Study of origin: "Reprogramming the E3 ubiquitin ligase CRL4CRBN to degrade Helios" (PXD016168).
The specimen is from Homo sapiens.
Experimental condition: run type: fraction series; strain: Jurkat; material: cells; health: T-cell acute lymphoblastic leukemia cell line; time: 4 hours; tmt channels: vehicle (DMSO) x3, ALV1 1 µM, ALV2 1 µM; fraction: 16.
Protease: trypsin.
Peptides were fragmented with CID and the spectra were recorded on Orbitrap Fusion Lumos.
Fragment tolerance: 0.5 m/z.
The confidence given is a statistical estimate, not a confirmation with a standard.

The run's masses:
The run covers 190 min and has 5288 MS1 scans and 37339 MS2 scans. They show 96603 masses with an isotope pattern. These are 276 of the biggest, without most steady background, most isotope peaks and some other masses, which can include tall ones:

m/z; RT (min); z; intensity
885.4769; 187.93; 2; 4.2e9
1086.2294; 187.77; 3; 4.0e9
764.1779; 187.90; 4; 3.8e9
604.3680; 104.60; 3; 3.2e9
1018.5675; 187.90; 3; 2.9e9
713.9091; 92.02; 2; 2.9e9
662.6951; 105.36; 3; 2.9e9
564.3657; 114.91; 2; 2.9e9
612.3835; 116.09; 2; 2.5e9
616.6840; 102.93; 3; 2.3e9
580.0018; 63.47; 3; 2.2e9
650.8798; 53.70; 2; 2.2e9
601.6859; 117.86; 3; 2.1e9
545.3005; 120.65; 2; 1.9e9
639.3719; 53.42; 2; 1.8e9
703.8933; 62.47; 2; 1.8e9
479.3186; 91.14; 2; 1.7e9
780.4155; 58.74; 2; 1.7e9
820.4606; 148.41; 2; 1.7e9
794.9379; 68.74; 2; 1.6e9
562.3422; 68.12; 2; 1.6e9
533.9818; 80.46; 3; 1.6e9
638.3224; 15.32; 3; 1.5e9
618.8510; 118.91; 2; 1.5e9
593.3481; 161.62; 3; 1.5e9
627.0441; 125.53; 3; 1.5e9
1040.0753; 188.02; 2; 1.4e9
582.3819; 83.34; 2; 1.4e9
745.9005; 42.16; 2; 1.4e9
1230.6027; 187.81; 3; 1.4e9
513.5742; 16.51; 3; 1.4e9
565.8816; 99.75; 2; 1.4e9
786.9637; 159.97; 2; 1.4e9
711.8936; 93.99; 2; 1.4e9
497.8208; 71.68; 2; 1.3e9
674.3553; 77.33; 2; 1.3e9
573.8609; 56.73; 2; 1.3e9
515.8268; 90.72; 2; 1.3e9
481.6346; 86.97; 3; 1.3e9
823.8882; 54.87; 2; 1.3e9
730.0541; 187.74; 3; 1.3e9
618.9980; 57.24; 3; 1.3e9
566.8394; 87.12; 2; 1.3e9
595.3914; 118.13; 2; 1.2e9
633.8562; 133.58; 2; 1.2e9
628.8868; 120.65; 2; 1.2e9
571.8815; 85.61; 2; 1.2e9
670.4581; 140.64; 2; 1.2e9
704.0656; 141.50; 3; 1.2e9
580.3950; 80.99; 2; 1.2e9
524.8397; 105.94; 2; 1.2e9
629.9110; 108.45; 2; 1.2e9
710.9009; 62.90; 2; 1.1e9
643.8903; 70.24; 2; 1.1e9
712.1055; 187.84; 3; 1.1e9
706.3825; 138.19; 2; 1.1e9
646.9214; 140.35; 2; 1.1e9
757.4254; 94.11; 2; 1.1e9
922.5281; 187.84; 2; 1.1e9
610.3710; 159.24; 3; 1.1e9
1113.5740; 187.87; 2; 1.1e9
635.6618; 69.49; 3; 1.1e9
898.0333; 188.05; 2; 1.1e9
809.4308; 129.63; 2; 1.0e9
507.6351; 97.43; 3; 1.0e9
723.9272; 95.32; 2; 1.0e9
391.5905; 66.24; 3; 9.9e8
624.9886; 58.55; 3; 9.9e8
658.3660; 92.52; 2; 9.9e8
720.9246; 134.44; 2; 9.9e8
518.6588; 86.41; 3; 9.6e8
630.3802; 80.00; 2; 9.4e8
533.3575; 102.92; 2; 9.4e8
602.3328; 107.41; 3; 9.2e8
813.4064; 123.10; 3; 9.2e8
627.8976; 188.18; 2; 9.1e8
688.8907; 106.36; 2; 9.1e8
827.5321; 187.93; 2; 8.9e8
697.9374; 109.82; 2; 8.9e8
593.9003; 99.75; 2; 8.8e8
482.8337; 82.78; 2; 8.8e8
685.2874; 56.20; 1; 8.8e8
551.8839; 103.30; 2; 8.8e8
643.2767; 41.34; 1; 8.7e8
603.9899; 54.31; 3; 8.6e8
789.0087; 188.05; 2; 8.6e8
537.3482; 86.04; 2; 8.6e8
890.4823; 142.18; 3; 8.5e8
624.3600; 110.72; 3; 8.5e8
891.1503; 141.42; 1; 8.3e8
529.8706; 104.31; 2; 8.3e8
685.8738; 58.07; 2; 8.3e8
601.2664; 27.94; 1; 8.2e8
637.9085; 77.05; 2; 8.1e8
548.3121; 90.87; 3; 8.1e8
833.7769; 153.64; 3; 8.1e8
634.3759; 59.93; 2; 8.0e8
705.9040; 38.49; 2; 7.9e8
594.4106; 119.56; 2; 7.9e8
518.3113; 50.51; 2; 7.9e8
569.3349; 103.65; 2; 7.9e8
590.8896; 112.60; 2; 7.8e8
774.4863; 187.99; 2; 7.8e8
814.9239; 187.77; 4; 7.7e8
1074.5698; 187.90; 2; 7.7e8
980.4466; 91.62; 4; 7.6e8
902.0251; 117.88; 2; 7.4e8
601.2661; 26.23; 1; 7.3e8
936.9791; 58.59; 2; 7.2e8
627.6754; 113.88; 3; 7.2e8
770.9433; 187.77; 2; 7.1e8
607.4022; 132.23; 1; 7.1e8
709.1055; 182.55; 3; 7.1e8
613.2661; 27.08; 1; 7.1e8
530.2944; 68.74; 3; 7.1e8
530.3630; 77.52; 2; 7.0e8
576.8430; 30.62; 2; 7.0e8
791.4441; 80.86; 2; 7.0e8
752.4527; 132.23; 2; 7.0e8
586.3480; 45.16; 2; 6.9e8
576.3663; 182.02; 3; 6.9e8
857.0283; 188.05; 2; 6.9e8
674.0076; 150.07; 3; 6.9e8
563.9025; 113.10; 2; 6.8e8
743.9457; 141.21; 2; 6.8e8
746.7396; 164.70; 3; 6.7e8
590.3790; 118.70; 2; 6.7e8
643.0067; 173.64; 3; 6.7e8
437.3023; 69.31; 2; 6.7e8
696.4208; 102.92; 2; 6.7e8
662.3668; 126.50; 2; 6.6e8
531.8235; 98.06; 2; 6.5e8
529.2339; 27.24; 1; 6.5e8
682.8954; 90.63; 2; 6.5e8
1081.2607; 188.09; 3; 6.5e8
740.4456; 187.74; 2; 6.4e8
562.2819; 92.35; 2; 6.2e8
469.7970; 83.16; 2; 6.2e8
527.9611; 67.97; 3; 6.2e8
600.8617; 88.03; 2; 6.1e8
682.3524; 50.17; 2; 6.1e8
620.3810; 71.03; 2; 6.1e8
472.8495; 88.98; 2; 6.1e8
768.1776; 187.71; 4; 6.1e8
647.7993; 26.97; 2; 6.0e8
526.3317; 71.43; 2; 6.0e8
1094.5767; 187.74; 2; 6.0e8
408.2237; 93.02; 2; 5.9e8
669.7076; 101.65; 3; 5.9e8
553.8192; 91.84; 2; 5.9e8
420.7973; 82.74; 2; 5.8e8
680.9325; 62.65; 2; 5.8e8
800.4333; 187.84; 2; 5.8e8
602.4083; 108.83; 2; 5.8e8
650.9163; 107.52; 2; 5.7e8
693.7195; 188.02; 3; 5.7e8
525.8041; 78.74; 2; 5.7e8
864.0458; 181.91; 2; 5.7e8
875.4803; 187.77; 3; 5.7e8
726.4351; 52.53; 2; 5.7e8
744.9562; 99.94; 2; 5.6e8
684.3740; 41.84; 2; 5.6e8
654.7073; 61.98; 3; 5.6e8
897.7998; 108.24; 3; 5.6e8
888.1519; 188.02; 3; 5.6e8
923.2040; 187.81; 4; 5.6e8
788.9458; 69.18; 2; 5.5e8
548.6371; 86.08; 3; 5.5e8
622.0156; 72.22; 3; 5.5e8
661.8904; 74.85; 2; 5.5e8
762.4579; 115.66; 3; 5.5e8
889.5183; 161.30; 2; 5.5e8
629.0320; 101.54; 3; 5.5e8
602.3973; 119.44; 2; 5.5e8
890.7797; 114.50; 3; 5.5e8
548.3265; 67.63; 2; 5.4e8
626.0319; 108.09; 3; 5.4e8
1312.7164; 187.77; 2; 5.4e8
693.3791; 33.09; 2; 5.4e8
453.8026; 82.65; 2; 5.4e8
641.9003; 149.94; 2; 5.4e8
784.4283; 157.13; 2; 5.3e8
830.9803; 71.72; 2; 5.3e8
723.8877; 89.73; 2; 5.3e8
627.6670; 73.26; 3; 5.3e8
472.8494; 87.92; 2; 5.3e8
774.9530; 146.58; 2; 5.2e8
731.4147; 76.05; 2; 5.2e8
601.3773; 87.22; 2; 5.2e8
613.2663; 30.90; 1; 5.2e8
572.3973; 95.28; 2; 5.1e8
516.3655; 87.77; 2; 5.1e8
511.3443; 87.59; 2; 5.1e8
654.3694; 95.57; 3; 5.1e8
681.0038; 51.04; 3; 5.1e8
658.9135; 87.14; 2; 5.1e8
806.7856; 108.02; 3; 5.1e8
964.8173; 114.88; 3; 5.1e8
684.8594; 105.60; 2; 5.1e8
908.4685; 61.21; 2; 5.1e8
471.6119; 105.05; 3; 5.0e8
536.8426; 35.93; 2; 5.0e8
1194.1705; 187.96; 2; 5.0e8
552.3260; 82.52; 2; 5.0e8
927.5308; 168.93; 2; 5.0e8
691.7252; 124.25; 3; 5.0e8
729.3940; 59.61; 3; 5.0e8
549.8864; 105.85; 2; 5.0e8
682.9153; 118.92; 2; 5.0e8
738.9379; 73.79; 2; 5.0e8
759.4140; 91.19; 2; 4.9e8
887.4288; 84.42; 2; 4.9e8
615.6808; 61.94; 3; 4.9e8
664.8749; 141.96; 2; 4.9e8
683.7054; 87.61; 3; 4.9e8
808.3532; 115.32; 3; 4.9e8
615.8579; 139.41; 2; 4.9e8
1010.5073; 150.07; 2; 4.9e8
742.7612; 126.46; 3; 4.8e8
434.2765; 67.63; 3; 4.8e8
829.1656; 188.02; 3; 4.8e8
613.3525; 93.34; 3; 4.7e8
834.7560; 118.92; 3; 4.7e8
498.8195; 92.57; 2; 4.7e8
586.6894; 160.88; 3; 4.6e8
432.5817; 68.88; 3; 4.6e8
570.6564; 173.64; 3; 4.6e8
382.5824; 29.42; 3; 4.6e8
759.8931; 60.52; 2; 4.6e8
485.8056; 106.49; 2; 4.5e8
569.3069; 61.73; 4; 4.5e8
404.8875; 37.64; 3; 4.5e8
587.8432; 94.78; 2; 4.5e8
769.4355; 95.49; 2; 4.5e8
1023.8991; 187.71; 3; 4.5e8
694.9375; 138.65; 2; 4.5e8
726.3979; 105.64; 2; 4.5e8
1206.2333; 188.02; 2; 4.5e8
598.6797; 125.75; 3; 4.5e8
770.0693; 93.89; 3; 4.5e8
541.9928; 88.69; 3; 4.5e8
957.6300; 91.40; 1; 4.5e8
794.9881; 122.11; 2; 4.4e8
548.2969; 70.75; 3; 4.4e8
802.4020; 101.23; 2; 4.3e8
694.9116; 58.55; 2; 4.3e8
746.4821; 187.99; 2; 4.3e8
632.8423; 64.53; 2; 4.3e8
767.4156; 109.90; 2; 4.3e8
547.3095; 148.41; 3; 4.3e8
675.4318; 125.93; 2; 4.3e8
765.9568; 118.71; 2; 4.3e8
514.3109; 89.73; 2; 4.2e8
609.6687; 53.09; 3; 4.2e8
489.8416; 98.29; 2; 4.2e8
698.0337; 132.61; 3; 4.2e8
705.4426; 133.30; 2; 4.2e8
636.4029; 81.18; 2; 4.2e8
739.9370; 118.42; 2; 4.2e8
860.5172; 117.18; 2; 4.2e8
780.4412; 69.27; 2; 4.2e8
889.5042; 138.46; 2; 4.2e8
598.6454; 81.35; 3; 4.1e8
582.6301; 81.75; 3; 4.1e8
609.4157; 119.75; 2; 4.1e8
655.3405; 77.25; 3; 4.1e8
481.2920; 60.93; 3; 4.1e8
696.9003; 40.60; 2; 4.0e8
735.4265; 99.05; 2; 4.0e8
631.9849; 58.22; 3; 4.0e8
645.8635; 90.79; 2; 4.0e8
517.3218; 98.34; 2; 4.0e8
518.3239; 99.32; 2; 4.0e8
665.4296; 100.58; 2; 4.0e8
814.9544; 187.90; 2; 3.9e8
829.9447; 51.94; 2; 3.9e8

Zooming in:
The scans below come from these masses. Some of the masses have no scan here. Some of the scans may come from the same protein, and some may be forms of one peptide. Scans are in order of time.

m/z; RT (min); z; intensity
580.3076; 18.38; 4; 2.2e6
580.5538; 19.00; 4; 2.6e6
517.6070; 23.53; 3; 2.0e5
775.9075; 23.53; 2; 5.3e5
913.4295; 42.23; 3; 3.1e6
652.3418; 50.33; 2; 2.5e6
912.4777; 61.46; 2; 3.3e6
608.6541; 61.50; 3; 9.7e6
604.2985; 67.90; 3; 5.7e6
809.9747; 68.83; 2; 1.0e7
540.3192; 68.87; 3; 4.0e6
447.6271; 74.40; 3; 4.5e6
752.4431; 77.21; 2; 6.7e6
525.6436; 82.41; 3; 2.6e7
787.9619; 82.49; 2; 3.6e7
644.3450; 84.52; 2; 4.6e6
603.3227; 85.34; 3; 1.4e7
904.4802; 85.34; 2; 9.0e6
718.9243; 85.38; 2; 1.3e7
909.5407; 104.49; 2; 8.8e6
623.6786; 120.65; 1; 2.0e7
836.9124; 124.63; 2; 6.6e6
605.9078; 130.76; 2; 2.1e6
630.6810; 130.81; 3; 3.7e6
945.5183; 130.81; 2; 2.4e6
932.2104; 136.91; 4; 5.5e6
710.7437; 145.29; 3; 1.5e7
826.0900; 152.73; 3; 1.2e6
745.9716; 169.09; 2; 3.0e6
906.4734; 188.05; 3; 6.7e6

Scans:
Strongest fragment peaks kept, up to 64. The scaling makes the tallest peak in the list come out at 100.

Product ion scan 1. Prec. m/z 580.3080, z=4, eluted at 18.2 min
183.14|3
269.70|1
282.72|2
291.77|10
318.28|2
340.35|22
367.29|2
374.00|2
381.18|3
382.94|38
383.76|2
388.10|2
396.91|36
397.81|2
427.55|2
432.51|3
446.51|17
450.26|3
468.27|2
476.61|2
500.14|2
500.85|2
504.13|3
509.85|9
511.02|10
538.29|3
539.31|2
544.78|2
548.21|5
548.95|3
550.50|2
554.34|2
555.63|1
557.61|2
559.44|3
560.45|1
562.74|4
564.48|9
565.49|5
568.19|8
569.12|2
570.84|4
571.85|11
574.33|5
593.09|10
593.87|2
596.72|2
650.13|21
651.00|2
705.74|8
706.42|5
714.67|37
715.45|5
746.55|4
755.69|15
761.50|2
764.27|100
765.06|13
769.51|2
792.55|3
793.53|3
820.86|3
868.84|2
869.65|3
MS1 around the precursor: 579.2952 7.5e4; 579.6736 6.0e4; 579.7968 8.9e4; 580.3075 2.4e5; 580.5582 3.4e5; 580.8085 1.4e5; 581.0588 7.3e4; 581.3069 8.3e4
Candidate: [TMT6plex]-HTNPIVENGQTHPC[Carbamidomethyl]QK[TMT6plex]
Confidence: secure, 99%
Next best: nothing close
Protein: Transportin-3 (TNPO3, Q9Y5L0)
What each peak is:
- 761.50: y4+
- 593.09: y8++
- 650.13: y9++
- 714.67: y10++
- 764.27: y11++
- 509.85: y11+++
- 367.29: b1+
- 291.77: b3++
- 340.35: b4++
- 792.55: b5+
- 396.91: b5++
- 446.51: b6++
- 511.02: b7++
- 554.34: a3+
- 564.48: y7++ or b3-H2O+
- 705.74: y10-H2O++ or y10-NH3++

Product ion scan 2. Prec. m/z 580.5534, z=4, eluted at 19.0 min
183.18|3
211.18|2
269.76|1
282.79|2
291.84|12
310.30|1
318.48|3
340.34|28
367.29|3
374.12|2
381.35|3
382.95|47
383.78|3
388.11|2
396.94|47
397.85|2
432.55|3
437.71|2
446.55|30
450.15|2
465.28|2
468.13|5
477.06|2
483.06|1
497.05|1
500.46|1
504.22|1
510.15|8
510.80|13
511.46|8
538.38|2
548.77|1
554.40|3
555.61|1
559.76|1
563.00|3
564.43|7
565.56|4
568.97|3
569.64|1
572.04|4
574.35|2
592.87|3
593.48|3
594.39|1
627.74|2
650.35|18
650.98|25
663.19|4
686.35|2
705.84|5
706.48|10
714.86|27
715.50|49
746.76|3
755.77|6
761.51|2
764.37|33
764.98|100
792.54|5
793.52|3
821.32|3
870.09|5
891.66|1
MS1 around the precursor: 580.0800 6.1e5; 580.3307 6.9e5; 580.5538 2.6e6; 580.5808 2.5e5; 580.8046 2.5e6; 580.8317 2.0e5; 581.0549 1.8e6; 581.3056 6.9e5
Compared with scan 1, the neutral mass is about 0.98 Da heavier. Shared peaks include that scan's b5+, b5++, b6++, b7++, y8++, y9++, y10++ and y11++.
Candidate: [TMT6plex]-HTNPIVEN[Deamidated]GQTHPC[Carbamidomethyl]QK[TMT6plex]
Confidence: probable, 95%
Next best: nothing close
Protein: Transportin-3 (TNPO3, Q9Y5L0)
What each peak is:
- 381.35: y4++
- 592.87: y8++
- 650.35: y9++
- 714.86: y10++
- 764.37: y11++
- 367.29: b1+
- 468.13: b2+
- 291.84: b3++
- 340.34: b4++
- 792.54: b5+
- 396.94: b5++
- 446.55: b6++
- 510.80: b7++
- 554.40: a3+
- 793.52: b5+ isotope

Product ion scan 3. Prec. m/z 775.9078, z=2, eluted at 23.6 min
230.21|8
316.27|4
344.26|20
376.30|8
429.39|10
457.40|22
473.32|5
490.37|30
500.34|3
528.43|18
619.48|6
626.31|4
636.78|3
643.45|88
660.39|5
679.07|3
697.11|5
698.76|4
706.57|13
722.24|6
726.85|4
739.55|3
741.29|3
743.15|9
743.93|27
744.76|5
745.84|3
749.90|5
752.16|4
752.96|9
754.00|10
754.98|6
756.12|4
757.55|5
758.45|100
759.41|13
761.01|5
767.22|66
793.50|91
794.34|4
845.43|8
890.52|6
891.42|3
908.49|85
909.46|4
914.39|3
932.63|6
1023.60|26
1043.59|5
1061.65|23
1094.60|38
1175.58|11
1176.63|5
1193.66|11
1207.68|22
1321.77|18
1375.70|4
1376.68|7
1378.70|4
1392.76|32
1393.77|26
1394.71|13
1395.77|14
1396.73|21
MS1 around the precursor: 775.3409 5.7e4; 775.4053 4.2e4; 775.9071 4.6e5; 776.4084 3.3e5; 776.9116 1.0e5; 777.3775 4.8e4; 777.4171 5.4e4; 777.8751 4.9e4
Candidate: [TMT6plex]-NLADDSSENK[TMT6plex]
Confidence: secure, 99%
Next best: nothing close
Protein: Replication factor C subunit 1 (RFC1, P35251)
What each peak is:
- 376.30: y1+
- 490.37: y2+
- 619.48: y3+
- 706.57: y4+
- 793.50: y5+
- 908.49: y6+
- 1023.60: y7+
- 1094.60: y8+
- 1207.68: y9+
- 344.26: b1+
- 457.40: b2+
- 528.43: b3+
- 643.45: b4+
- 758.45: b5+
- 845.43: b6+
- 932.63: b7+
- 1061.65: b8+
- 1175.58: b9+
- 473.32: y2-NH3+
- 890.52: y6-H2O+
- 626.31: b4-NH3+
- 1043.59: b8-H2O+
- 316.27: a1+
- 429.39: a2+
- 500.34: a3+
- 767.22: prec-H2O++
- 759.41: b5+ isotope
- 794.34: y5+ isotope
- 909.46: y6+ isotope
- 1176.63: b9+ isotope

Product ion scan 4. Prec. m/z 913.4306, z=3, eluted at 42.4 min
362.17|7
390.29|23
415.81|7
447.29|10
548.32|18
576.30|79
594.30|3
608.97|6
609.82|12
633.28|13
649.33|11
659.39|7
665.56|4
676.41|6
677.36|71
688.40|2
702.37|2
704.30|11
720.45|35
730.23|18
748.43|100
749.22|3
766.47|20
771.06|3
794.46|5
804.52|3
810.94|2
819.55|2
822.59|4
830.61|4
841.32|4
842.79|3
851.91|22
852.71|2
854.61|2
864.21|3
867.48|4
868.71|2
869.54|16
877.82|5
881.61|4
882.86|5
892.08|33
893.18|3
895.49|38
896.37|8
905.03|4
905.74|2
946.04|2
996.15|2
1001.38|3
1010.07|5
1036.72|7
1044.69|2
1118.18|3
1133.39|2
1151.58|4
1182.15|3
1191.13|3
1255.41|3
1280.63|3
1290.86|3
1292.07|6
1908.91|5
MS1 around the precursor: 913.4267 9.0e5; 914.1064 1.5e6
Candidate: [TMT6plex]-EEGELEDGEISDDDNNSQIRSR at M+2
Confidence: uncertain, 40%
Next best: [TMT6plex]-EEGELEDGEISDDDN[Deamidated]NSQIRSR at M+1 (outside chance, 5%); [TMT6plex]-EEGELEDGEISDDDNN[Deamidated]SQIRSR at M+1 (outside chance, 5%)
The extra dalton could be deamidation or an isotope peak.
Protein: Zinc finger C3H1 domain-containing protein (ZFC3H1, O60293), if the peptide is right
What each peak is (best match):
- 659.39: y5+
- 704.30: y12++
- 996.15: b16++

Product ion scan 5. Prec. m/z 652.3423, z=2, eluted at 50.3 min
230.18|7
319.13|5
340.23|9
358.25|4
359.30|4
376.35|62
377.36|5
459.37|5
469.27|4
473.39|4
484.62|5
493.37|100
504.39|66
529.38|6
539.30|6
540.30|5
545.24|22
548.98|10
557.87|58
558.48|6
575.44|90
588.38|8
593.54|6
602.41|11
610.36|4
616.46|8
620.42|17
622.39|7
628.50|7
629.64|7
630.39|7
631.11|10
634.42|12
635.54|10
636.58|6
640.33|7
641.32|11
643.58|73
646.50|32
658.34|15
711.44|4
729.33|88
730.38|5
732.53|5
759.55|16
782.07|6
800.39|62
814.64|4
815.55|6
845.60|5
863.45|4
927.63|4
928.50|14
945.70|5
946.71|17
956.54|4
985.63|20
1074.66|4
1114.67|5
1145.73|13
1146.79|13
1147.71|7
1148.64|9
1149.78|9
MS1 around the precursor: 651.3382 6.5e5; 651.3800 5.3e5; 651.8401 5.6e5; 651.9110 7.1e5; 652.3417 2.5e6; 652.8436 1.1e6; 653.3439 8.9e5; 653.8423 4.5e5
Candidate: [Acetyl]-M[Oxidation]EPELAAQK[TMT6plex]
Confidence: secure, 99%
Next best: nothing close
Protein: Neuroepithelial cell-transforming gene 1 protein (NET1, Q7Z628)
What each peak is:
- 376.35: y1+
- 504.39: y2+
- 575.44: y3+
- 646.50: y4+
- 759.55: y5+
- 985.63: y7+
- 493.37: y7++
- 1114.67: y8+
- 557.87: y8++
- 319.13: b2+
- 545.24: b4+
- 658.34: b5+
- 729.33: b6+
- 800.39: b7+
- 928.50: b8+
- 358.25: y1-H2O+
- 548.98: y8-H2O++
- 640.33: b5-H2O+
- 641.32: b5-NH3+
- 711.44: b6-H2O+
- 630.39: a5+
- 643.58: prec-H2O++
- 377.36: y1+ isotope
- 730.38: b6+ isotope

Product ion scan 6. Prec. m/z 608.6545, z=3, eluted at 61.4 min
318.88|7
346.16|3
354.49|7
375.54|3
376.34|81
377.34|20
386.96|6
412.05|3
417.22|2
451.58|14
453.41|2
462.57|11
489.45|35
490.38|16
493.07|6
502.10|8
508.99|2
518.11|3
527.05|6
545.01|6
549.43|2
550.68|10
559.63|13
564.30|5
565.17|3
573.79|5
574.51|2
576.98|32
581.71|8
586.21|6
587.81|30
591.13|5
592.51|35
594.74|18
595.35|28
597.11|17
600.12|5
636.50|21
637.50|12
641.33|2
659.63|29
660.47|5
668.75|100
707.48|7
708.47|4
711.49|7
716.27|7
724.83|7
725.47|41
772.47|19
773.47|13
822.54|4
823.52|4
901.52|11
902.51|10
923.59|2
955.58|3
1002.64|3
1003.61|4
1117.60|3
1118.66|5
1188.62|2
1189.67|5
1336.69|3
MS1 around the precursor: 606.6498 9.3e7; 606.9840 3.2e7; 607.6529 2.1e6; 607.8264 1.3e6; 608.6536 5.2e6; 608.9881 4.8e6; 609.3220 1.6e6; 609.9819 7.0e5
Candidate: [TMT6plex]-DQDAIETDAM[Oxidation]IK[TMT6plex]
Confidence: secure, 99%
Next best: nothing close
Protein: Replication factor C subunit 1 (RFC1, P35251)
What each peak is:
- 376.34: y1+
- 489.45: y2+
- 636.50: y3+
- 318.88: y3++
- 707.48: y4+
- 822.54: y5+
- 923.59: y6+
- 462.57: y6++
- 527.05: y7++
- 772.47: b5+
- 901.52: b6+
- 451.58: b6++
- 1002.64: b7+
- 1117.60: b8+
- 559.63: b8++
- 1188.62: b9+
- 594.74: b9++
- 668.75: b10++
- 641.33: b4-H2O+
- 377.34: y1+ isotope
- 490.38: y2+ isotope
- 708.47: y4+ isotope

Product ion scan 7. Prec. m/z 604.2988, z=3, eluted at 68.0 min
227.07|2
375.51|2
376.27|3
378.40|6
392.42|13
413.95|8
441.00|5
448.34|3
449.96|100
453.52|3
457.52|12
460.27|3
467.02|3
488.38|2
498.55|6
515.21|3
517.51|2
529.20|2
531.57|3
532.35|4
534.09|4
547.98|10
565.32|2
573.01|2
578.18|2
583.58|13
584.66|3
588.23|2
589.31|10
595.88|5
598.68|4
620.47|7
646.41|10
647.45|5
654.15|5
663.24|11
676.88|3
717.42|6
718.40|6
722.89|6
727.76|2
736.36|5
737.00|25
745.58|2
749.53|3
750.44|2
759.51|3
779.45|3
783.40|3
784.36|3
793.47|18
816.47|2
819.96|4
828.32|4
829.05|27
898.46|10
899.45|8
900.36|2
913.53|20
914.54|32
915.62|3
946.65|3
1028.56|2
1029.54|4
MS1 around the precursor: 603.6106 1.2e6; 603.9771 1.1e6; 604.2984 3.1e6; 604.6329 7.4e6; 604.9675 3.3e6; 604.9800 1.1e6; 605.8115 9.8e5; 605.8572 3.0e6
Candidate: [TMT6plex]-TEGEHDPVTEFIAH
Confidence: secure, 99%
Next best: nothing close
Protein: Negative elongation factor C/D (NELFCD, Q8IXH7)
What each peak is:
- 227.07: y2+
- 717.42: y6+
- 816.47: y7+
- 913.53: y8+
- 457.52: y8++
- 1028.56: y9+
- 583.58: y10++
- 460.27: b2+
- 646.41: b4+
- 783.40: b5+
- 392.42: b5++
- 898.46: b6+
- 449.96: b6++
- 547.98: b8++
- 663.24: b10++
- 736.36: b11++
- 589.31: b9-H2O++
- 647.45: b4+ isotope

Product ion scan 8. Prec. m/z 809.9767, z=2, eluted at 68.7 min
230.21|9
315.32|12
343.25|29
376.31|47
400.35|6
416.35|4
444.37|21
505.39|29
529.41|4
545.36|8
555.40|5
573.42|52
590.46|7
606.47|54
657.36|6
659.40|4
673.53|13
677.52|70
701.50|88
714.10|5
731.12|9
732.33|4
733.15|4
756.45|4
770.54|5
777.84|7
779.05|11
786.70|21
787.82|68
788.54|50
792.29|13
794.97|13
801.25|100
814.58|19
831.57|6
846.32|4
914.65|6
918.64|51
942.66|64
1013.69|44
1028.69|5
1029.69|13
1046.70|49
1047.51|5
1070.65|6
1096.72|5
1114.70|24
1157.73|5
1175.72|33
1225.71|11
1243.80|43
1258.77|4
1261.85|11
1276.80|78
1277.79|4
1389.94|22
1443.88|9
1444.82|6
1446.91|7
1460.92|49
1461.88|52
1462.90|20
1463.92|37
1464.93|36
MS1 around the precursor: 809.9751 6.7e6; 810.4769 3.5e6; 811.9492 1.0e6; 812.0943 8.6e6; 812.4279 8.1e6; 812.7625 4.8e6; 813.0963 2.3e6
Candidate: [TMT6plex]-LTEQLQATEK[TMT6plex]
Confidence: secure, 99%
Next best: nothing close
Protein: Zinc finger C3H1 domain-containing protein (ZFC3H1, O60293)
What each peak is:
- 376.31: y1+
- 505.39: y2+
- 606.47: y3+
- 677.52: y4+
- 918.64: y6+
- 1046.70: y7+
- 1175.72: y8+
- 1276.80: y9+
- 343.25: b1+
- 444.37: b2+
- 573.42: b3+
- 701.50: b4+
- 814.58: b5+
- 942.66: b6+
- 1013.69: b7+
- 1114.70: b8+
- 1243.80: b9+
- 659.40: y4-H2O+
- 788.54: y5-NH3+
- 1028.69: y7-H2O+
- 1029.69: y7-NH3+
- 1157.73: y8-H2O+
- 1258.77: y9-H2O+
- 555.40: b3-H2O+
- 1096.72: b8-H2O+
- 1225.71: b9-H2O+
- 315.32: a1+
- 416.35: a2+
- 545.36: a3+
- 673.53: a4+
- 914.65: a6+
- 801.25: prec-H2O++
- 1047.51: y7+ isotope
- 1277.79: y9+ isotope

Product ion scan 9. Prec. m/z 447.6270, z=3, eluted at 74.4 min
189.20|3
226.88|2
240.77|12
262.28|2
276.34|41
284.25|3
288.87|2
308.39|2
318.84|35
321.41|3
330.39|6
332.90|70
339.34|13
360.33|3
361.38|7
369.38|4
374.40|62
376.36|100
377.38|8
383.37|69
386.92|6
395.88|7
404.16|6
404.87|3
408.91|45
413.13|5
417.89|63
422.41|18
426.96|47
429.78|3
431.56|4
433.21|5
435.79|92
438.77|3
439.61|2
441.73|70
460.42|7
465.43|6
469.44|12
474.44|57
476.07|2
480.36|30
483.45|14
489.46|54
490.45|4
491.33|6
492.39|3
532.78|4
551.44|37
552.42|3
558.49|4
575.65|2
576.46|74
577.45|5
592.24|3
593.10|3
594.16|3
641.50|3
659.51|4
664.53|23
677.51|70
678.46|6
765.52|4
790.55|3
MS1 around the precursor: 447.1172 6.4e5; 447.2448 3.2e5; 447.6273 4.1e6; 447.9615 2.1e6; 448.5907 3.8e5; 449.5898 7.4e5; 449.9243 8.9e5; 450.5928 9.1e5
Candidate: [TMT6plex]-IHALTSLK[TMT6plex]
Confidence: secure, 99%
Next best: nothing close
Protein: Serine/threonine-protein kinase ATR (ATR, Q13535)
What each peak is:
- 376.36: y1+
- 489.46: y2+
- 576.46: y3+
- 677.51: y4+
- 339.34: y4++
- 790.55: y5+
- 395.88: y5++
- 480.36: b2+
- 240.77: b2++
- 551.44: b3+
- 276.34: b3++
- 664.53: b4+
- 332.90: b4++
- 765.52: b5+
- 383.37: b5++
- 426.96: b6++
- 483.45: b7++
- 558.49: y3-H2O+
- 422.41: y6-H2O++
- 441.73: prec-H2O+++
- 377.38: y1+ isotope
- 490.45: y2+ isotope
- 552.42: b3+ isotope
- 577.45: y3+ isotope
- 678.46: y4+ isotope

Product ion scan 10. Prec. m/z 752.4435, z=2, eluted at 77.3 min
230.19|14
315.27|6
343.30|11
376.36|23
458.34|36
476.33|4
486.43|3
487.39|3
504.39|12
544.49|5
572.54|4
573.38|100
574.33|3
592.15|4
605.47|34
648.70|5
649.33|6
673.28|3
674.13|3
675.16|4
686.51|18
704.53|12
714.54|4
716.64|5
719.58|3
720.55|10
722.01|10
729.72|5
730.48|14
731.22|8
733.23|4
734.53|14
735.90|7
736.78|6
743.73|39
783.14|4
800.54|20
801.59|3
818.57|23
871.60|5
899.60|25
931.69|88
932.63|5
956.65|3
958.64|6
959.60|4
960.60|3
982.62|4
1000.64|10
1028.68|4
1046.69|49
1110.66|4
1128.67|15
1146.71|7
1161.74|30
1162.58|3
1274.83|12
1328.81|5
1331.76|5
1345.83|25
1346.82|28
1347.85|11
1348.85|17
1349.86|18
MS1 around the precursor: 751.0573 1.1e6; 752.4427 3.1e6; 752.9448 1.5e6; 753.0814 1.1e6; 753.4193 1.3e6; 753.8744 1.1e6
Candidate: [TMT6plex]-IDDINVTQK[TMT6plex]
Confidence: secure, 99%
Next best: nothing close
Protein: Rab-like protein 2A (RABL2A, Q9UBK7) (or a close relative)
What each peak is:
- 376.36: y1+
- 504.39: y2+
- 605.47: y3+
- 704.53: y4+
- 818.57: y5+
- 931.69: y6+
- 1046.69: y7+
- 1161.74: y8+
- 343.30: b1+
- 458.34: b2+
- 573.38: b3+
- 686.51: b4+
- 800.54: b5+
- 899.60: b6+
- 1000.64: b7+
- 1128.67: b8+
- 486.43: y2-H2O+
- 1028.68: y7-H2O+
- 982.62: b7-H2O+
- 1110.66: b8-H2O+
- 315.27: a1+
- 871.60: a6+
- 743.73: prec-H2O++
- 574.33: b3+ isotope
- 932.63: y6+ isotope
- 1162.58: y8+ isotope

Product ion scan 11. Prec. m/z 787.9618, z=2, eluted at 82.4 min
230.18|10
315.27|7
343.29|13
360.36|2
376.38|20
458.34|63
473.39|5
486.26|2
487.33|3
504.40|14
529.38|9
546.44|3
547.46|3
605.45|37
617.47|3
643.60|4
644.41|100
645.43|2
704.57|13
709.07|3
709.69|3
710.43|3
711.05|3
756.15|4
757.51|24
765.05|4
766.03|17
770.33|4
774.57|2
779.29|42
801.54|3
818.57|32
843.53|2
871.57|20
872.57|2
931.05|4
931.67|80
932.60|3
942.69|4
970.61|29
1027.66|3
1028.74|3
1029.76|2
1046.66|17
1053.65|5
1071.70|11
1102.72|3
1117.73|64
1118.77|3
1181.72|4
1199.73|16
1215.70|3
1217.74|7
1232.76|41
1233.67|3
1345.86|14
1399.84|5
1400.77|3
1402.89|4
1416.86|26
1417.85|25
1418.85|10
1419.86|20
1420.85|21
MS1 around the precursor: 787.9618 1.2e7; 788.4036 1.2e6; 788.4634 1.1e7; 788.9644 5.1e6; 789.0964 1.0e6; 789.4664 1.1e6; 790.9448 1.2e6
Candidate: [TMT6plex]-IDADINVTQK[TMT6plex]
Confidence: secure, 99%
Next best: nothing close
Protein: a variant or close relative of Rab-like protein 2A (RABL2A, Q9UBK7)
What each peak is:
- 376.38: y1+
- 504.40: y2+
- 605.45: y3+
- 704.57: y4+
- 818.57: y5+
- 931.67: y6+
- 1046.66: y7+
- 1117.73: y8+
- 1232.76: y9+
- 343.29: b1+
- 458.34: b2+
- 529.38: b3+
- 644.41: b4+
- 757.51: b5+
- 871.57: b6+
- 970.61: b7+
- 1071.70: b8+
- 1199.73: b9+
- 487.33: y2-NH3+
- 801.54: y5-NH3+
- 1028.74: y7-H2O+
- 1215.70: y9-NH3+
- 1053.65: b8-H2O+
- 1181.72: b9-H2O+
- 315.27: a1+
- 843.53: a6+
- 942.69: a7+
- 779.29: prec-H2O++
- 645.43: b4+ isotope
- 872.57: b6+ isotope
- 932.60: y6+ isotope
- 1029.76: y7-H2O+ isotope
- 1118.77: y8+ isotope
- 1233.67: y9+ isotope

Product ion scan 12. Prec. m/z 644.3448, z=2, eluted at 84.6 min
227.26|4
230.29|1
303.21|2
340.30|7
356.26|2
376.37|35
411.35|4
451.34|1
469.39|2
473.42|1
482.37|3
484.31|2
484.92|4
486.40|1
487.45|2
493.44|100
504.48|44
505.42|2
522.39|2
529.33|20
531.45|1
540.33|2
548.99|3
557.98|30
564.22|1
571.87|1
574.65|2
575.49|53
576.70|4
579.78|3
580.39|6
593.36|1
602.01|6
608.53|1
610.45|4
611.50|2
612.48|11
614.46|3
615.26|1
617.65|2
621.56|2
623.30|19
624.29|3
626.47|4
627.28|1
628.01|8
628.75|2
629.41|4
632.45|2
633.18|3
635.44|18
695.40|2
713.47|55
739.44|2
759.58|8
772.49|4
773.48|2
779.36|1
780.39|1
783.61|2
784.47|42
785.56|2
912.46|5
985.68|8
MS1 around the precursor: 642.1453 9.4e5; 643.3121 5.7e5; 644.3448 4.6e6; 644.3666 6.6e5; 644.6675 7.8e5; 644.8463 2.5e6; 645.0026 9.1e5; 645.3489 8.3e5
Against scan 5, the neutral mass is about 16.00 Da lighter. Shared peaks include scan 5's y1+, y2+, y3+, y5+, y7+, y7++ and y8++. Shifted by that mass: that scan's b4+ to 529.33, b6+ to 713.47, b7+ to 784.47, b8+ to 912.46.
Candidate: [Acetyl]-MEPELAAQK[TMT6plex]
Confidence: secure, 99%
Next best: nothing close
Protein: Neuroepithelial cell-transforming gene 1 protein (NET1, Q7Z628)
What each peak is:
- 376.37: y1+
- 504.48: y2+
- 575.49: y3+
- 759.58: y5+
- 985.68: y7+
- 493.44: y7++
- 557.98: y8++
- 529.33: b4+
- 713.47: b6+
- 784.47: b7+
- 912.46: b8+
- 487.45: y2-NH3+
- 629.41: y4-NH3+
- 614.46: a5+
- 635.44: prec-H2O++
- 505.42: y2+ isotope
- 785.56: b7+ isotope

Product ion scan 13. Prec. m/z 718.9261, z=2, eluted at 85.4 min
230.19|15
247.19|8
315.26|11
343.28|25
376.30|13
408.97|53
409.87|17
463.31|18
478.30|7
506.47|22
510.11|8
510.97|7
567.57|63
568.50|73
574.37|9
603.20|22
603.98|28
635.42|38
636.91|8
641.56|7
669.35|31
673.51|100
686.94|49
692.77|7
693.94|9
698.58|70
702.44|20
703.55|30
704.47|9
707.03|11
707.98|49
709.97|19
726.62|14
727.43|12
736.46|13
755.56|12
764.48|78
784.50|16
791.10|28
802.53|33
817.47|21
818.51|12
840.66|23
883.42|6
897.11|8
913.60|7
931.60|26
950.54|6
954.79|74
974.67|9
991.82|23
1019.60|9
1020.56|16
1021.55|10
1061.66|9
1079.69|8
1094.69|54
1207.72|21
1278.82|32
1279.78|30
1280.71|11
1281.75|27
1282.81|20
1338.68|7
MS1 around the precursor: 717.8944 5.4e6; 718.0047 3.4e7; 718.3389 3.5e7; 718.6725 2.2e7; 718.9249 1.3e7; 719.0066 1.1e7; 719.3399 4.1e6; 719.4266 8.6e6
Candidate: [TMT6plex]-LYEEPLSK[TMT6plex]
Confidence: secure, 99%
Next best: nothing close
Protein: Serine/threonine-protein kinase ATR (ATR, Q13535)
What each peak is:
- 376.30: y1+
- 463.31: y2+
- 673.51: y4+
- 802.53: y5+
- 931.60: y6+
- 1094.69: y7+
- 343.28: b1+
- 506.47: b2+
- 635.42: b3+
- 764.48: b4+
- 974.67: b6+
- 1061.66: b7+
- 784.50: y5-H2O+
- 913.60: y6-H2O+
- 315.26: a1+
- 478.30: a2+
- 736.46: a4+
- 709.97: prec-H2O++

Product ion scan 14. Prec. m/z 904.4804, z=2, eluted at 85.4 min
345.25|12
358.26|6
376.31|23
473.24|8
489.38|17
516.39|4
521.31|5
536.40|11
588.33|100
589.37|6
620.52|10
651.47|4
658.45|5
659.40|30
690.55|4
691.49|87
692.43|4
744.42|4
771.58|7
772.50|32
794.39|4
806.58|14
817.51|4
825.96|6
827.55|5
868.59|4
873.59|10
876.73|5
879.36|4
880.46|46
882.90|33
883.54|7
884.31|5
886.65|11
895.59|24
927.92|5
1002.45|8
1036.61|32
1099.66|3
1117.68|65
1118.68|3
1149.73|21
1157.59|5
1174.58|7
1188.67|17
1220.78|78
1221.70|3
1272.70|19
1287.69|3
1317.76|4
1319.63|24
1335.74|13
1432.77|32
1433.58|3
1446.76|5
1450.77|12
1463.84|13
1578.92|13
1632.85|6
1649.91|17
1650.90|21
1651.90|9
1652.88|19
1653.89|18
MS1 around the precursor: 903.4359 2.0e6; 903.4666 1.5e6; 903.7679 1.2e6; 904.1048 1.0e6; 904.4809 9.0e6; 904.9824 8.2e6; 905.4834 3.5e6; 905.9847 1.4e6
Compared with scan 6, the neutral mass is about 16.00 Da lighter. Recurring here: scan 6's b5+, b7+, b8+, b9+, y1+ and y2+. Shifted by that mass: that scan's y3+ to 620.52, y4+ to 691.49, y5+ to 806.58.
Candidate: [TMT6plex]-DQDAIETDAMIK[TMT6plex]
Confidence: secure, 99%
Next best: nothing close
Protein: Replication factor C subunit 1 (RFC1, P35251)
What each peak is:
- 376.31: y1+
- 489.38: y2+
- 620.52: y3+
- 691.49: y4+
- 806.58: y5+
- 1036.61: y7+
- 1149.73: y8+
- 1220.78: y9+
- 1335.74: y10+
- 1463.84: y11+
- 345.25: b1+
- 473.24: b2+
- 588.33: b3+
- 659.40: b4+
- 772.50: b5+
- 1002.45: b7+
- 1117.68: b8+
- 1188.67: b9+
- 1319.63: b10+
- 1432.77: b11+
- 358.26: y1-H2O+
- 1317.76: y10-H2O+
- 1446.76: y11-NH3+
- 883.54: b6-H2O+
- 1099.66: b8-H2O+
- 744.42: a5+
- 873.59: a6+
- 895.59: prec-H2O++
- 589.37: b3+ isotope
- 692.43: y4+ isotope
- 1118.68: b8+ isotope
- 1221.70: y9+ isotope
- 1433.58: b11+ isotope

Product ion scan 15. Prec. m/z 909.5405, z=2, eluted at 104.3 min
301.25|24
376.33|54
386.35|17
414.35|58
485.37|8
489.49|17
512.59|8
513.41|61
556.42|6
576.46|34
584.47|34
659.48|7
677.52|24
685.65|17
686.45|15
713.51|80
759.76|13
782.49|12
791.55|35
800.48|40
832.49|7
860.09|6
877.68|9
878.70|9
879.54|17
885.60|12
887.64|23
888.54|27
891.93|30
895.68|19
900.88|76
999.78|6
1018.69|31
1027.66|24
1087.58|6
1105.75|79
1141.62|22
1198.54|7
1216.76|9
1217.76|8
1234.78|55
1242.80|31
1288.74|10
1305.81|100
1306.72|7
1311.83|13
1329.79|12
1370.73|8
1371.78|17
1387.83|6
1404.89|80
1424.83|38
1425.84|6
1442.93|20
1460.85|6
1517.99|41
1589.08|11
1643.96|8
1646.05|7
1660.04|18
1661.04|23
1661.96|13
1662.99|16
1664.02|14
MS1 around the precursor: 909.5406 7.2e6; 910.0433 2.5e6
Candidate: [TMT6plex]-AIVAESLNNTSIK[TMT6plex]
Confidence: secure, 99%
Next best: nothing close
Protein: Replication factor C subunit 1 (RFC1, P35251)
What each peak is:
- 376.33: y1+
- 489.49: y2+
- 576.46: y3+
- 677.52: y4+
- 791.55: y5+
- 1018.69: y7+
- 1105.75: y8+
- 1234.78: y9+
- 1305.81: y10+
- 1404.89: y11+
- 1517.99: y12+
- 759.76: y12++
- 301.25: b1+
- 414.35: b2+
- 513.41: b3+
- 584.47: b4+
- 713.51: b5+
- 800.48: b6+
- 1027.66: b8+
- 1141.62: b9+
- 1242.80: b10+
- 1329.79: b11+
- 1442.93: b12+
- 659.48: y4-H2O+
- 887.64: y6-H2O+
- 888.54: y6-NH3+
- 1087.58: y8-H2O+
- 1216.76: y9-H2O+
- 1288.74: y10-NH3+
- 1387.83: y11-NH3+
- 782.49: b6-H2O+
- 895.68: b7-H2O+
- 1311.83: b11-H2O+
- 1424.83: b12-H2O+
- 386.35: a2+
- 485.37: a3+
- 556.42: a4+
- 885.60: a7+
- 999.78: a8+
- 900.88: prec-H2O++
- 1306.72: y10+ isotope

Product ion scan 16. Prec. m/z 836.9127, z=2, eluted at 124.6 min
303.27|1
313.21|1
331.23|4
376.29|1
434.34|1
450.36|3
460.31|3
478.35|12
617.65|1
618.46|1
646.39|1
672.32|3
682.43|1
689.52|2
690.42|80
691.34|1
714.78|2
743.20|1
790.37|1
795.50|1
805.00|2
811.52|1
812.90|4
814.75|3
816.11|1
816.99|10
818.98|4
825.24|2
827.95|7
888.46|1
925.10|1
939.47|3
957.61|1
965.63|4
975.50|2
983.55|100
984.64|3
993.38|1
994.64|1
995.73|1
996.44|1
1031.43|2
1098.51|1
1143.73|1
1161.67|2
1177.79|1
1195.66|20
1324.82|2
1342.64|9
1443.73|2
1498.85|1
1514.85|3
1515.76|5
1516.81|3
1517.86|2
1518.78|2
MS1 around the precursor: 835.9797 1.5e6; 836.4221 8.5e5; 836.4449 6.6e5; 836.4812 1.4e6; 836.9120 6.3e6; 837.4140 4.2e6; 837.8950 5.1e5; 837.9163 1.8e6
Candidate: [TMT6plex]-TFPDPTSWYSSR
Confidence: secure, 99%
Next best: nothing close
Protein: Serine/threonine-protein kinase ATR (ATR, Q13535)
What each peak is:
- 983.55: y8+
- 1195.66: y10+
- 1342.64: y11+
- 478.35: b2+
- 690.42: b4+
- 975.50: b7+
- 1161.67: b8+
- 1324.82: b9+
- 965.63: y8-H2O+
- 460.31: b2-H2O+
- 450.36: a2+
- 827.95: prec-H2O++
- 691.34: b4+ isotope
- 984.64: y8+ isotope

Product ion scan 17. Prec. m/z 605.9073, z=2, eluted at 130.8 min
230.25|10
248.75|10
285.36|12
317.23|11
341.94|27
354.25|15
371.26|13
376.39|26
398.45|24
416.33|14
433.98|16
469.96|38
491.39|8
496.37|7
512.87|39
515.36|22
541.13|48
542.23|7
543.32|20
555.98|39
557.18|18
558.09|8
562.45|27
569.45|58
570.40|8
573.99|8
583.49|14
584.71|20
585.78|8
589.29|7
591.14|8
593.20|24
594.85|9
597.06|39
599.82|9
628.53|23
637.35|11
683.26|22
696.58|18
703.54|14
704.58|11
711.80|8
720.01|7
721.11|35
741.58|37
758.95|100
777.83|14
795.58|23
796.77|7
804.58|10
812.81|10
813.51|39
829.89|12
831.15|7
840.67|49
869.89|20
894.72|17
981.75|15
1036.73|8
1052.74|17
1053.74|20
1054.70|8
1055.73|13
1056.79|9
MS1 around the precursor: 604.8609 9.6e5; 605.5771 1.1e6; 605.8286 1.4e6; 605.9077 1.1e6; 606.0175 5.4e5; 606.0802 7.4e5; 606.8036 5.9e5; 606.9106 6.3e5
Candidate: [TMT6plex]-SVVILVPVR
Confidence: secure, 99%
Next best: nothing close
Protein: Cysteine protease ATG4D (ATG4D, Q86TL0)
What each peak is:
- 371.26: y3+
- 583.49: y5+
- 696.58: y6+
- 795.58: y7+
- 894.72: y8+
- 317.23: b1+
- 416.33: b2+
- 515.36: b3+
- 628.53: b4+
- 741.58: b5+
- 840.67: b6+
- 1036.73: b8+
- 354.25: y3-NH3+
- 398.45: y7++ or b2-H2O+
- 597.06: prec-H2O++
- 796.77: y7+ isotope

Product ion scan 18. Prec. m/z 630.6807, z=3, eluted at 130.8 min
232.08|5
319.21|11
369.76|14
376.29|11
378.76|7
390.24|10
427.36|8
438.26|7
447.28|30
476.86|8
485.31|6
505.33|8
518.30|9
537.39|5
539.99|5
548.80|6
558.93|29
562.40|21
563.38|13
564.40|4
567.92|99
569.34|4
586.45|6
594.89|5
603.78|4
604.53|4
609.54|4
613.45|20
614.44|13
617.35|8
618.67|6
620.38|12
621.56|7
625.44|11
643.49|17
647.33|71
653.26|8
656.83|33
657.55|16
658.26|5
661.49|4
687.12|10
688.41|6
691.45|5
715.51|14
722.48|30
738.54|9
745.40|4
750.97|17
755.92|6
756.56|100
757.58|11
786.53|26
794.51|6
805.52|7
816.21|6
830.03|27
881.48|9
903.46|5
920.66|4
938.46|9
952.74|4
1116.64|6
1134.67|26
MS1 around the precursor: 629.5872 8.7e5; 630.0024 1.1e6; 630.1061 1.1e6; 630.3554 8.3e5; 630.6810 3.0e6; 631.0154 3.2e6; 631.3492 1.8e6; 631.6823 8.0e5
Candidate: [TMT6plex]-AAIASIPVGSFEAGASGR
Confidence: secure, 99%
Next best: nothing close
Protein: Protein capicua homolog (CIC, Q96RK0)
What each peak is:
- 232.08: y2+
- 319.21: y3+
- 390.24: y4+
- 447.28: y5+
- 518.30: y6+
- 647.33: y7+
- 794.51: y8+
- 881.48: y9+
- 938.46: y10+
- 1134.67: y12+
- 567.92: y12++
- 485.31: b3+
- 643.49: b5+
- 756.56: b6+
- 427.36: b7++
- 952.74: b8+
- 476.86: b8++
- 505.33: b9++
- 548.80: b10++
- 687.12: b12++
- 722.48: b13++
- 830.03: b16++
- 1116.64: y12-H2O+
- 558.93: y12-H2O++
- 625.44: b5-H2O+
- 738.54: b6-H2O+
- 539.99: b10-H2O++
- 613.45: b11-H2O++
- 750.97: b14++ or y16-H2O++
- 786.53: b15++ or y17-H2O++
- 757.58: b6+ isotope

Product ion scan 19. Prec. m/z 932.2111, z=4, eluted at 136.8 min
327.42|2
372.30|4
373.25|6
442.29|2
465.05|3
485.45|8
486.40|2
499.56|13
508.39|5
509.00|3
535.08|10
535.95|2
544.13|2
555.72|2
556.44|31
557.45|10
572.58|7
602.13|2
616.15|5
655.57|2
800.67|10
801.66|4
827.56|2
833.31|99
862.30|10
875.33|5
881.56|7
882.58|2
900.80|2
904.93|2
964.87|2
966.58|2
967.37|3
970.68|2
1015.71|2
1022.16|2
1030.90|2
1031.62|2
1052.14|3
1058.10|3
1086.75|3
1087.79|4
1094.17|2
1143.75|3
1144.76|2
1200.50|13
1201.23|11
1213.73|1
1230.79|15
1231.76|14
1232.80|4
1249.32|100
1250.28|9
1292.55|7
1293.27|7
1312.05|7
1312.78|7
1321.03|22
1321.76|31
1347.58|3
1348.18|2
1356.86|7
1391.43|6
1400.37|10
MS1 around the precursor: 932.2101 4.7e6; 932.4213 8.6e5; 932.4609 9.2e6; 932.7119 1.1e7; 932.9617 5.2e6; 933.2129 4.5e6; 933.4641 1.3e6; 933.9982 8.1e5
Candidate: [TMT6plex]-AAIAPFQSAGSPPELQGLPELHEEC[Carbamidomethyl]EGNHPSAR
Confidence: probable, 90%
Next best: nothing close
Protein: Neuroepithelial cell-transforming gene 1 protein (NET1, Q7Z628)
What each peak is:
- 881.56: y15++
- 1200.50: y21++
- 1321.03: y24++
- 372.30: b2+
- 485.45: b3+
- 556.44: b4+
- 800.67: b6+
- 1015.71: b8+
- 1086.75: b9+
- 1143.75: b10+
- 1230.79: b11+
- 486.40: b3+ isotope
- 557.45: b4+ isotope
- 801.66: b6+ isotope
- 1144.76: b10+ isotope
- 1231.76: b11+ isotope

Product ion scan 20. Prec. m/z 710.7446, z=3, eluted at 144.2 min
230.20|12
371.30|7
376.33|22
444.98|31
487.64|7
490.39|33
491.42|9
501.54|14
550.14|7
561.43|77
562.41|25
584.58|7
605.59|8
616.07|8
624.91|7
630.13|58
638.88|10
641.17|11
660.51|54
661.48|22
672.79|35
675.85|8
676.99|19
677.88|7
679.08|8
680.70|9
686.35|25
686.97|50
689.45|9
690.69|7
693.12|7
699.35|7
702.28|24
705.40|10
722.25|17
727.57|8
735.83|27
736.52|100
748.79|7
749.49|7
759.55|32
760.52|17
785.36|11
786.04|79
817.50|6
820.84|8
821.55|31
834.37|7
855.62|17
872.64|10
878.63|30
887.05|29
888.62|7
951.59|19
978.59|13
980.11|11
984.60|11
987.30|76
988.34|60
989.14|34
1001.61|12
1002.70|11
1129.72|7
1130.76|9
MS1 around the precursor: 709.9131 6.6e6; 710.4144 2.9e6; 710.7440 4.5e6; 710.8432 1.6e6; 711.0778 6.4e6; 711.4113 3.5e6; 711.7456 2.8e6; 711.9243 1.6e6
Candidate: [TMT6plex]-EFRPEIPC[Carbamidomethyl]IVVANK[TMT6plex]
Confidence: secure, 99%
Next best: nothing close
Protein: Rab-like protein 2A (RABL2A, Q9UBK7) (or a close relative)
What each peak is:
- 376.33: y1+
- 490.39: y2+
- 561.43: y3+
- 660.51: y4+
- 759.55: y5+
- 872.64: y6+
- 1129.72: y8+
- 888.62: b5+
- 444.98: b5++
- 1001.61: b6+
- 501.54: b6++
- 550.14: b7++
- 630.13: b8++
- 735.83: b10++
- 785.36: b11++
- 855.62: y6-NH3+
- 984.60: b6-NH3+
- 686.35: b9++ or y10++
- 491.42: y2+ isotope
- 562.41: y3+ isotope
- 661.48: y4+ isotope
- 760.52: y5+ isotope

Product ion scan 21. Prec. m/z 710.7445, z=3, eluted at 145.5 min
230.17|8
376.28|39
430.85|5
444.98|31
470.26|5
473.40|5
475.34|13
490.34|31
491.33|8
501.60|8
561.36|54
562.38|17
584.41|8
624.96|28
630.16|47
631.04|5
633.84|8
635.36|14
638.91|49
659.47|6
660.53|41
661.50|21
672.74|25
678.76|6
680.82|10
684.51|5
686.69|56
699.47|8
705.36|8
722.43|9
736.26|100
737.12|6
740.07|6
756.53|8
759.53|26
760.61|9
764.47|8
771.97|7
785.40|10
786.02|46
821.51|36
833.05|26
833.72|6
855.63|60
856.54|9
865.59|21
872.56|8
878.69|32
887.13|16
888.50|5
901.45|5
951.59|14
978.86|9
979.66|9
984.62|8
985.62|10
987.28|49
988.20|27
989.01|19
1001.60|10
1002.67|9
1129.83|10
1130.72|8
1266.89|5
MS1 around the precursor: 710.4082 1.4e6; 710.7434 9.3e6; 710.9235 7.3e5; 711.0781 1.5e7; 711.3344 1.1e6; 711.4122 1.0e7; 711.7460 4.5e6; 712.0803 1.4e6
The same precursor as scan 20. The peaks in common include scan 20's b11++, y1+, y2+, y3+, y4+, y5+, y6+ and y8+.
Candidate: [TMT6plex]-EFRPEIPC[Carbamidomethyl]IVVANK[TMT6plex]
Confidence: secure, 99%
Next best: nothing close
Protein: Rab-like protein 2A (RABL2A, Q9UBK7) (or a close relative)
What each peak is:
- 376.28: y1+
- 490.34: y2+
- 561.36: y3+
- 660.53: y4+
- 759.53: y5+
- 872.56: y6+
- 1129.83: y8+
- 888.50: b5+
- 444.98: b5++
- 1001.60: b6+
- 630.16: b8++
- 736.26: b10++
- 785.40: b11++
- 473.40: y2-NH3+
- 984.62: b6-NH3+
- 686.69: y10++ or b9++
- 491.33: y2+ isotope
- 562.38: y3+ isotope
- 661.50: y4+ isotope
- 760.61: y5+ isotope
- 1130.72: y8+ isotope

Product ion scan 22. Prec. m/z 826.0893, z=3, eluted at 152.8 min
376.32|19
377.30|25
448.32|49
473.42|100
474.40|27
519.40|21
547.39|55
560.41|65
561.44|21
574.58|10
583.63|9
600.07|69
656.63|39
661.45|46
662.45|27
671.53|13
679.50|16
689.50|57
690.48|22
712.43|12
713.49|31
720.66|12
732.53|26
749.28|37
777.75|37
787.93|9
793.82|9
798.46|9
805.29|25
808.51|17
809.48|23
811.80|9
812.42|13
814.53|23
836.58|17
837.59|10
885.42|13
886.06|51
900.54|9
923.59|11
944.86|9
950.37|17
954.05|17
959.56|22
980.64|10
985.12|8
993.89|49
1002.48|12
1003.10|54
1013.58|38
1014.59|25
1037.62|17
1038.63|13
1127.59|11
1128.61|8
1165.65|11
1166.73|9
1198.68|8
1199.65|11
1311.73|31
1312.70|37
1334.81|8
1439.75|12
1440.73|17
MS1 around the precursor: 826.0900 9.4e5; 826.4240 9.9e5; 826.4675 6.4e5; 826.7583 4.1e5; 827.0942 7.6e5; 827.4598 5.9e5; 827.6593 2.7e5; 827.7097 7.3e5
Candidate: [TMT6plex]-TY[Phospho]SAPAINAIQGGSFESPK[TMT6plex]
Confidence: probable, 90%
Next best: [TMT6plex]-TYS[Phospho]APAINAIQGGSFESPK[TMT6plex] (outside chance, 5%)
The peaks do not settle the modification site.
Protein: Oxysterol-binding protein-related protein 3 (OSBPL3, Q9H4L5)
What each peak is (best match):
- 376.32: y1+
- 473.42: y2+
- 560.41: y3+
- 689.50: y4+
- 836.58: y5+
- 923.59: y6+
- 980.64: y7+
- 1037.62: y8+
- 519.40: y8++
- 1165.65: y9+
- 583.63: y9++
- 661.45: b3+
- 900.54: b6+
- 1013.58: b7+
- 1127.59: b8+
- 1198.68: b9+
- 600.07: b9++
- 1311.73: b10+
- 656.63: b10++
- 1439.75: b11+
- 720.66: b11++
- 749.28: b12++
- 777.75: b13++
- 1002.48: b17++
- 732.53: y12++ or b4+
- 474.40: y2+ isotope
- 561.44: y3+ isotope
- 690.48: y4+ isotope
- 837.59: y5+ isotope
- 1014.59: b7+ isotope
- 1038.63: y8+ isotope
- 1128.61: b8+ isotope
- 1166.73: y9+ isotope

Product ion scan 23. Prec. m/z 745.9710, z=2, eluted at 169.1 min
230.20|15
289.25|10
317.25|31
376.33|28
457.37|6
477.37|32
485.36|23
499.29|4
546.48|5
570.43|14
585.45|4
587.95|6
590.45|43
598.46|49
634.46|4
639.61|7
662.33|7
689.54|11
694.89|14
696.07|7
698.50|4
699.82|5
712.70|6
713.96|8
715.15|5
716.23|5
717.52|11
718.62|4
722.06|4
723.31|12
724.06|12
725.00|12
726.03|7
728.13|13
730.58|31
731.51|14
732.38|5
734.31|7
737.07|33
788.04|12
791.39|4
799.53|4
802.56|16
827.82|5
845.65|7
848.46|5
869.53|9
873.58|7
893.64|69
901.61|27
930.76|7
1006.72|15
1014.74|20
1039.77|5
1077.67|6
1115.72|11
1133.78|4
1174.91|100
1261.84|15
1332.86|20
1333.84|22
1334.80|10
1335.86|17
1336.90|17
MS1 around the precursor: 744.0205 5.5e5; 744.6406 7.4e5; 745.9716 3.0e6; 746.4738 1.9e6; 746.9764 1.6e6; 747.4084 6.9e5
Candidate: [TMT6plex]-SPAIFGVLTK[TMT6plex]
Confidence: secure, 99%
Next best: nothing close
Protein: Serine/threonine-protein kinase ATR (ATR, Q13535)
What each peak is:
- 376.33: y1+
- 477.37: y2+
- 590.45: y3+
- 689.54: y4+
- 893.64: y6+
- 1006.72: y7+
- 1077.67: y8+
- 1174.91: y9+
- 587.95: y9++
- 317.25: b1+
- 485.36: b3+
- 598.46: b4+
- 802.56: b6+
- 901.61: b7+
- 1014.74: b8+
- 1115.72: b9+
- 289.25: a1+
- 457.37: a3+
- 570.43: a4+
- 717.52: a5+
- 873.58: a7+
- 737.07: prec-H2O++

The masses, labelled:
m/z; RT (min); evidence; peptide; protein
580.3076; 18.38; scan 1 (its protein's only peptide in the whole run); [TMT6plex]-HTNPIVENGQTHPC[Carbamidomethyl]QK[TMT6plex]; TNPO3 (rests on one peptide)
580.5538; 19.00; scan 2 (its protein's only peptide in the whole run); [TMT6plex]-HTNPIVEN[Deamidated]GQTHPC[Carbamidomethyl]QK[TMT6plex]; TNPO3 (rests on one peptide)
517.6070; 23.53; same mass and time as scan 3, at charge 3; [TMT6plex]-NLADDSSENK[TMT6plex]; RFC1
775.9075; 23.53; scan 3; [TMT6plex]-NLADDSSENK[TMT6plex]; RFC1
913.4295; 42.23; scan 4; [TMT6plex]-EEGELEDGEISDDDNNSQIRSR at M+2 (only a guess); ZFC3H1, if the peptide is right
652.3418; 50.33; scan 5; [Acetyl]-M[Oxidation]EPELAAQK[TMT6plex]; NET1
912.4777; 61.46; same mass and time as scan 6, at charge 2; [TMT6plex]-DQDAIETDAM[Oxidation]IK[TMT6plex]; RFC1
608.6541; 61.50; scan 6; [TMT6plex]-DQDAIETDAM[Oxidation]IK[TMT6plex]; RFC1
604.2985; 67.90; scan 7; [TMT6plex]-TEGEHDPVTEFIAH; NELFCD
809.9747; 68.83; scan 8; [TMT6plex]-LTEQLQATEK[TMT6plex]; ZFC3H1
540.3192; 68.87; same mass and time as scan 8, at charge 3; [TMT6plex]-LTEQLQATEK[TMT6plex]; ZFC3H1
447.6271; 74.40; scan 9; [TMT6plex]-IHALTSLK[TMT6plex]; ATR
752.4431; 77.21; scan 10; [TMT6plex]-IDDINVTQK[TMT6plex]; RABL2A (or a close relative)
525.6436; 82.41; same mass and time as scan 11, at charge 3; [TMT6plex]-IDADINVTQK[TMT6plex]; a variant or close relative of RABL2A
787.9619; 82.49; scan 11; [TMT6plex]-IDADINVTQK[TMT6plex]; a variant or close relative of RABL2A
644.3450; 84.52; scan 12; [Acetyl]-MEPELAAQK[TMT6plex]; NET1
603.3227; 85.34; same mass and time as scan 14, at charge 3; [TMT6plex]-DQDAIETDAMIK[TMT6plex]; RFC1
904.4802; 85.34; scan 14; [TMT6plex]-DQDAIETDAMIK[TMT6plex]; RFC1
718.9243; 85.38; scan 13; [TMT6plex]-LYEEPLSK[TMT6plex]; ATR
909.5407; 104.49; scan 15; [TMT6plex]-AIVAESLNNTSIK[TMT6plex]; RFC1
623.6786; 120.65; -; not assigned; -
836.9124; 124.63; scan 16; [TMT6plex]-TFPDPTSWYSSR; ATR
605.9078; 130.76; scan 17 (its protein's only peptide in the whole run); [TMT6plex]-SVVILVPVR; ATG4D (rests on one peptide)
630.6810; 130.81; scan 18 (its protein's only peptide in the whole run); [TMT6plex]-AAIASIPVGSFEAGASGR; CIC (rests on one peptide)
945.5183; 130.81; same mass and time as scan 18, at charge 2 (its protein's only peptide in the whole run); [TMT6plex]-AAIASIPVGSFEAGASGR; CIC (rests on one peptide)
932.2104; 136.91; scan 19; [TMT6plex]-AAIAPFQSAGSPPELQGLPELHEEC[Carbamidomethyl]EGNHPSAR; NET1
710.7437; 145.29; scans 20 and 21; [TMT6plex]-EFRPEIPC[Carbamidomethyl]IVVANK[TMT6plex]; RABL2A (or a close relative)
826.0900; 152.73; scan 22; [TMT6plex]-TY[Phospho]SAPAINAIQGGSFESPK[TMT6plex] (site uncertain); OSBPL3
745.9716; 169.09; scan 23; [TMT6plex]-SPAIFGVLTK[TMT6plex]; ATR
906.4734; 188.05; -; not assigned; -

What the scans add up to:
- Scans 3, 6, 14 and 15: 3 peptides of Replication factor C subunit 1 (RFC1, P35251). These scans cover residues 571-580, 688-700 and 1110-1121 of its 1148 residues.
- Scans 5, 12 and 19: 2 peptides of Neuroepithelial cell-transforming gene 1 protein (NET1, Q7Z628). These scans cover residues 1-9 and 498-530 of its 596 residues.
- Scans 9, 13, 16 and 23: 4 peptides of Serine/threonine-protein kinase ATR (ATR, Q13535). These scans cover residues 138-147, 290-297, 1301-1308 and 2443-2454 of its 2644 residues.
- Scans 10, 11, 20 and 21: 3 peptides of Rab-like protein 2A (RABL2A, Q9UBK7) or of its close relatives.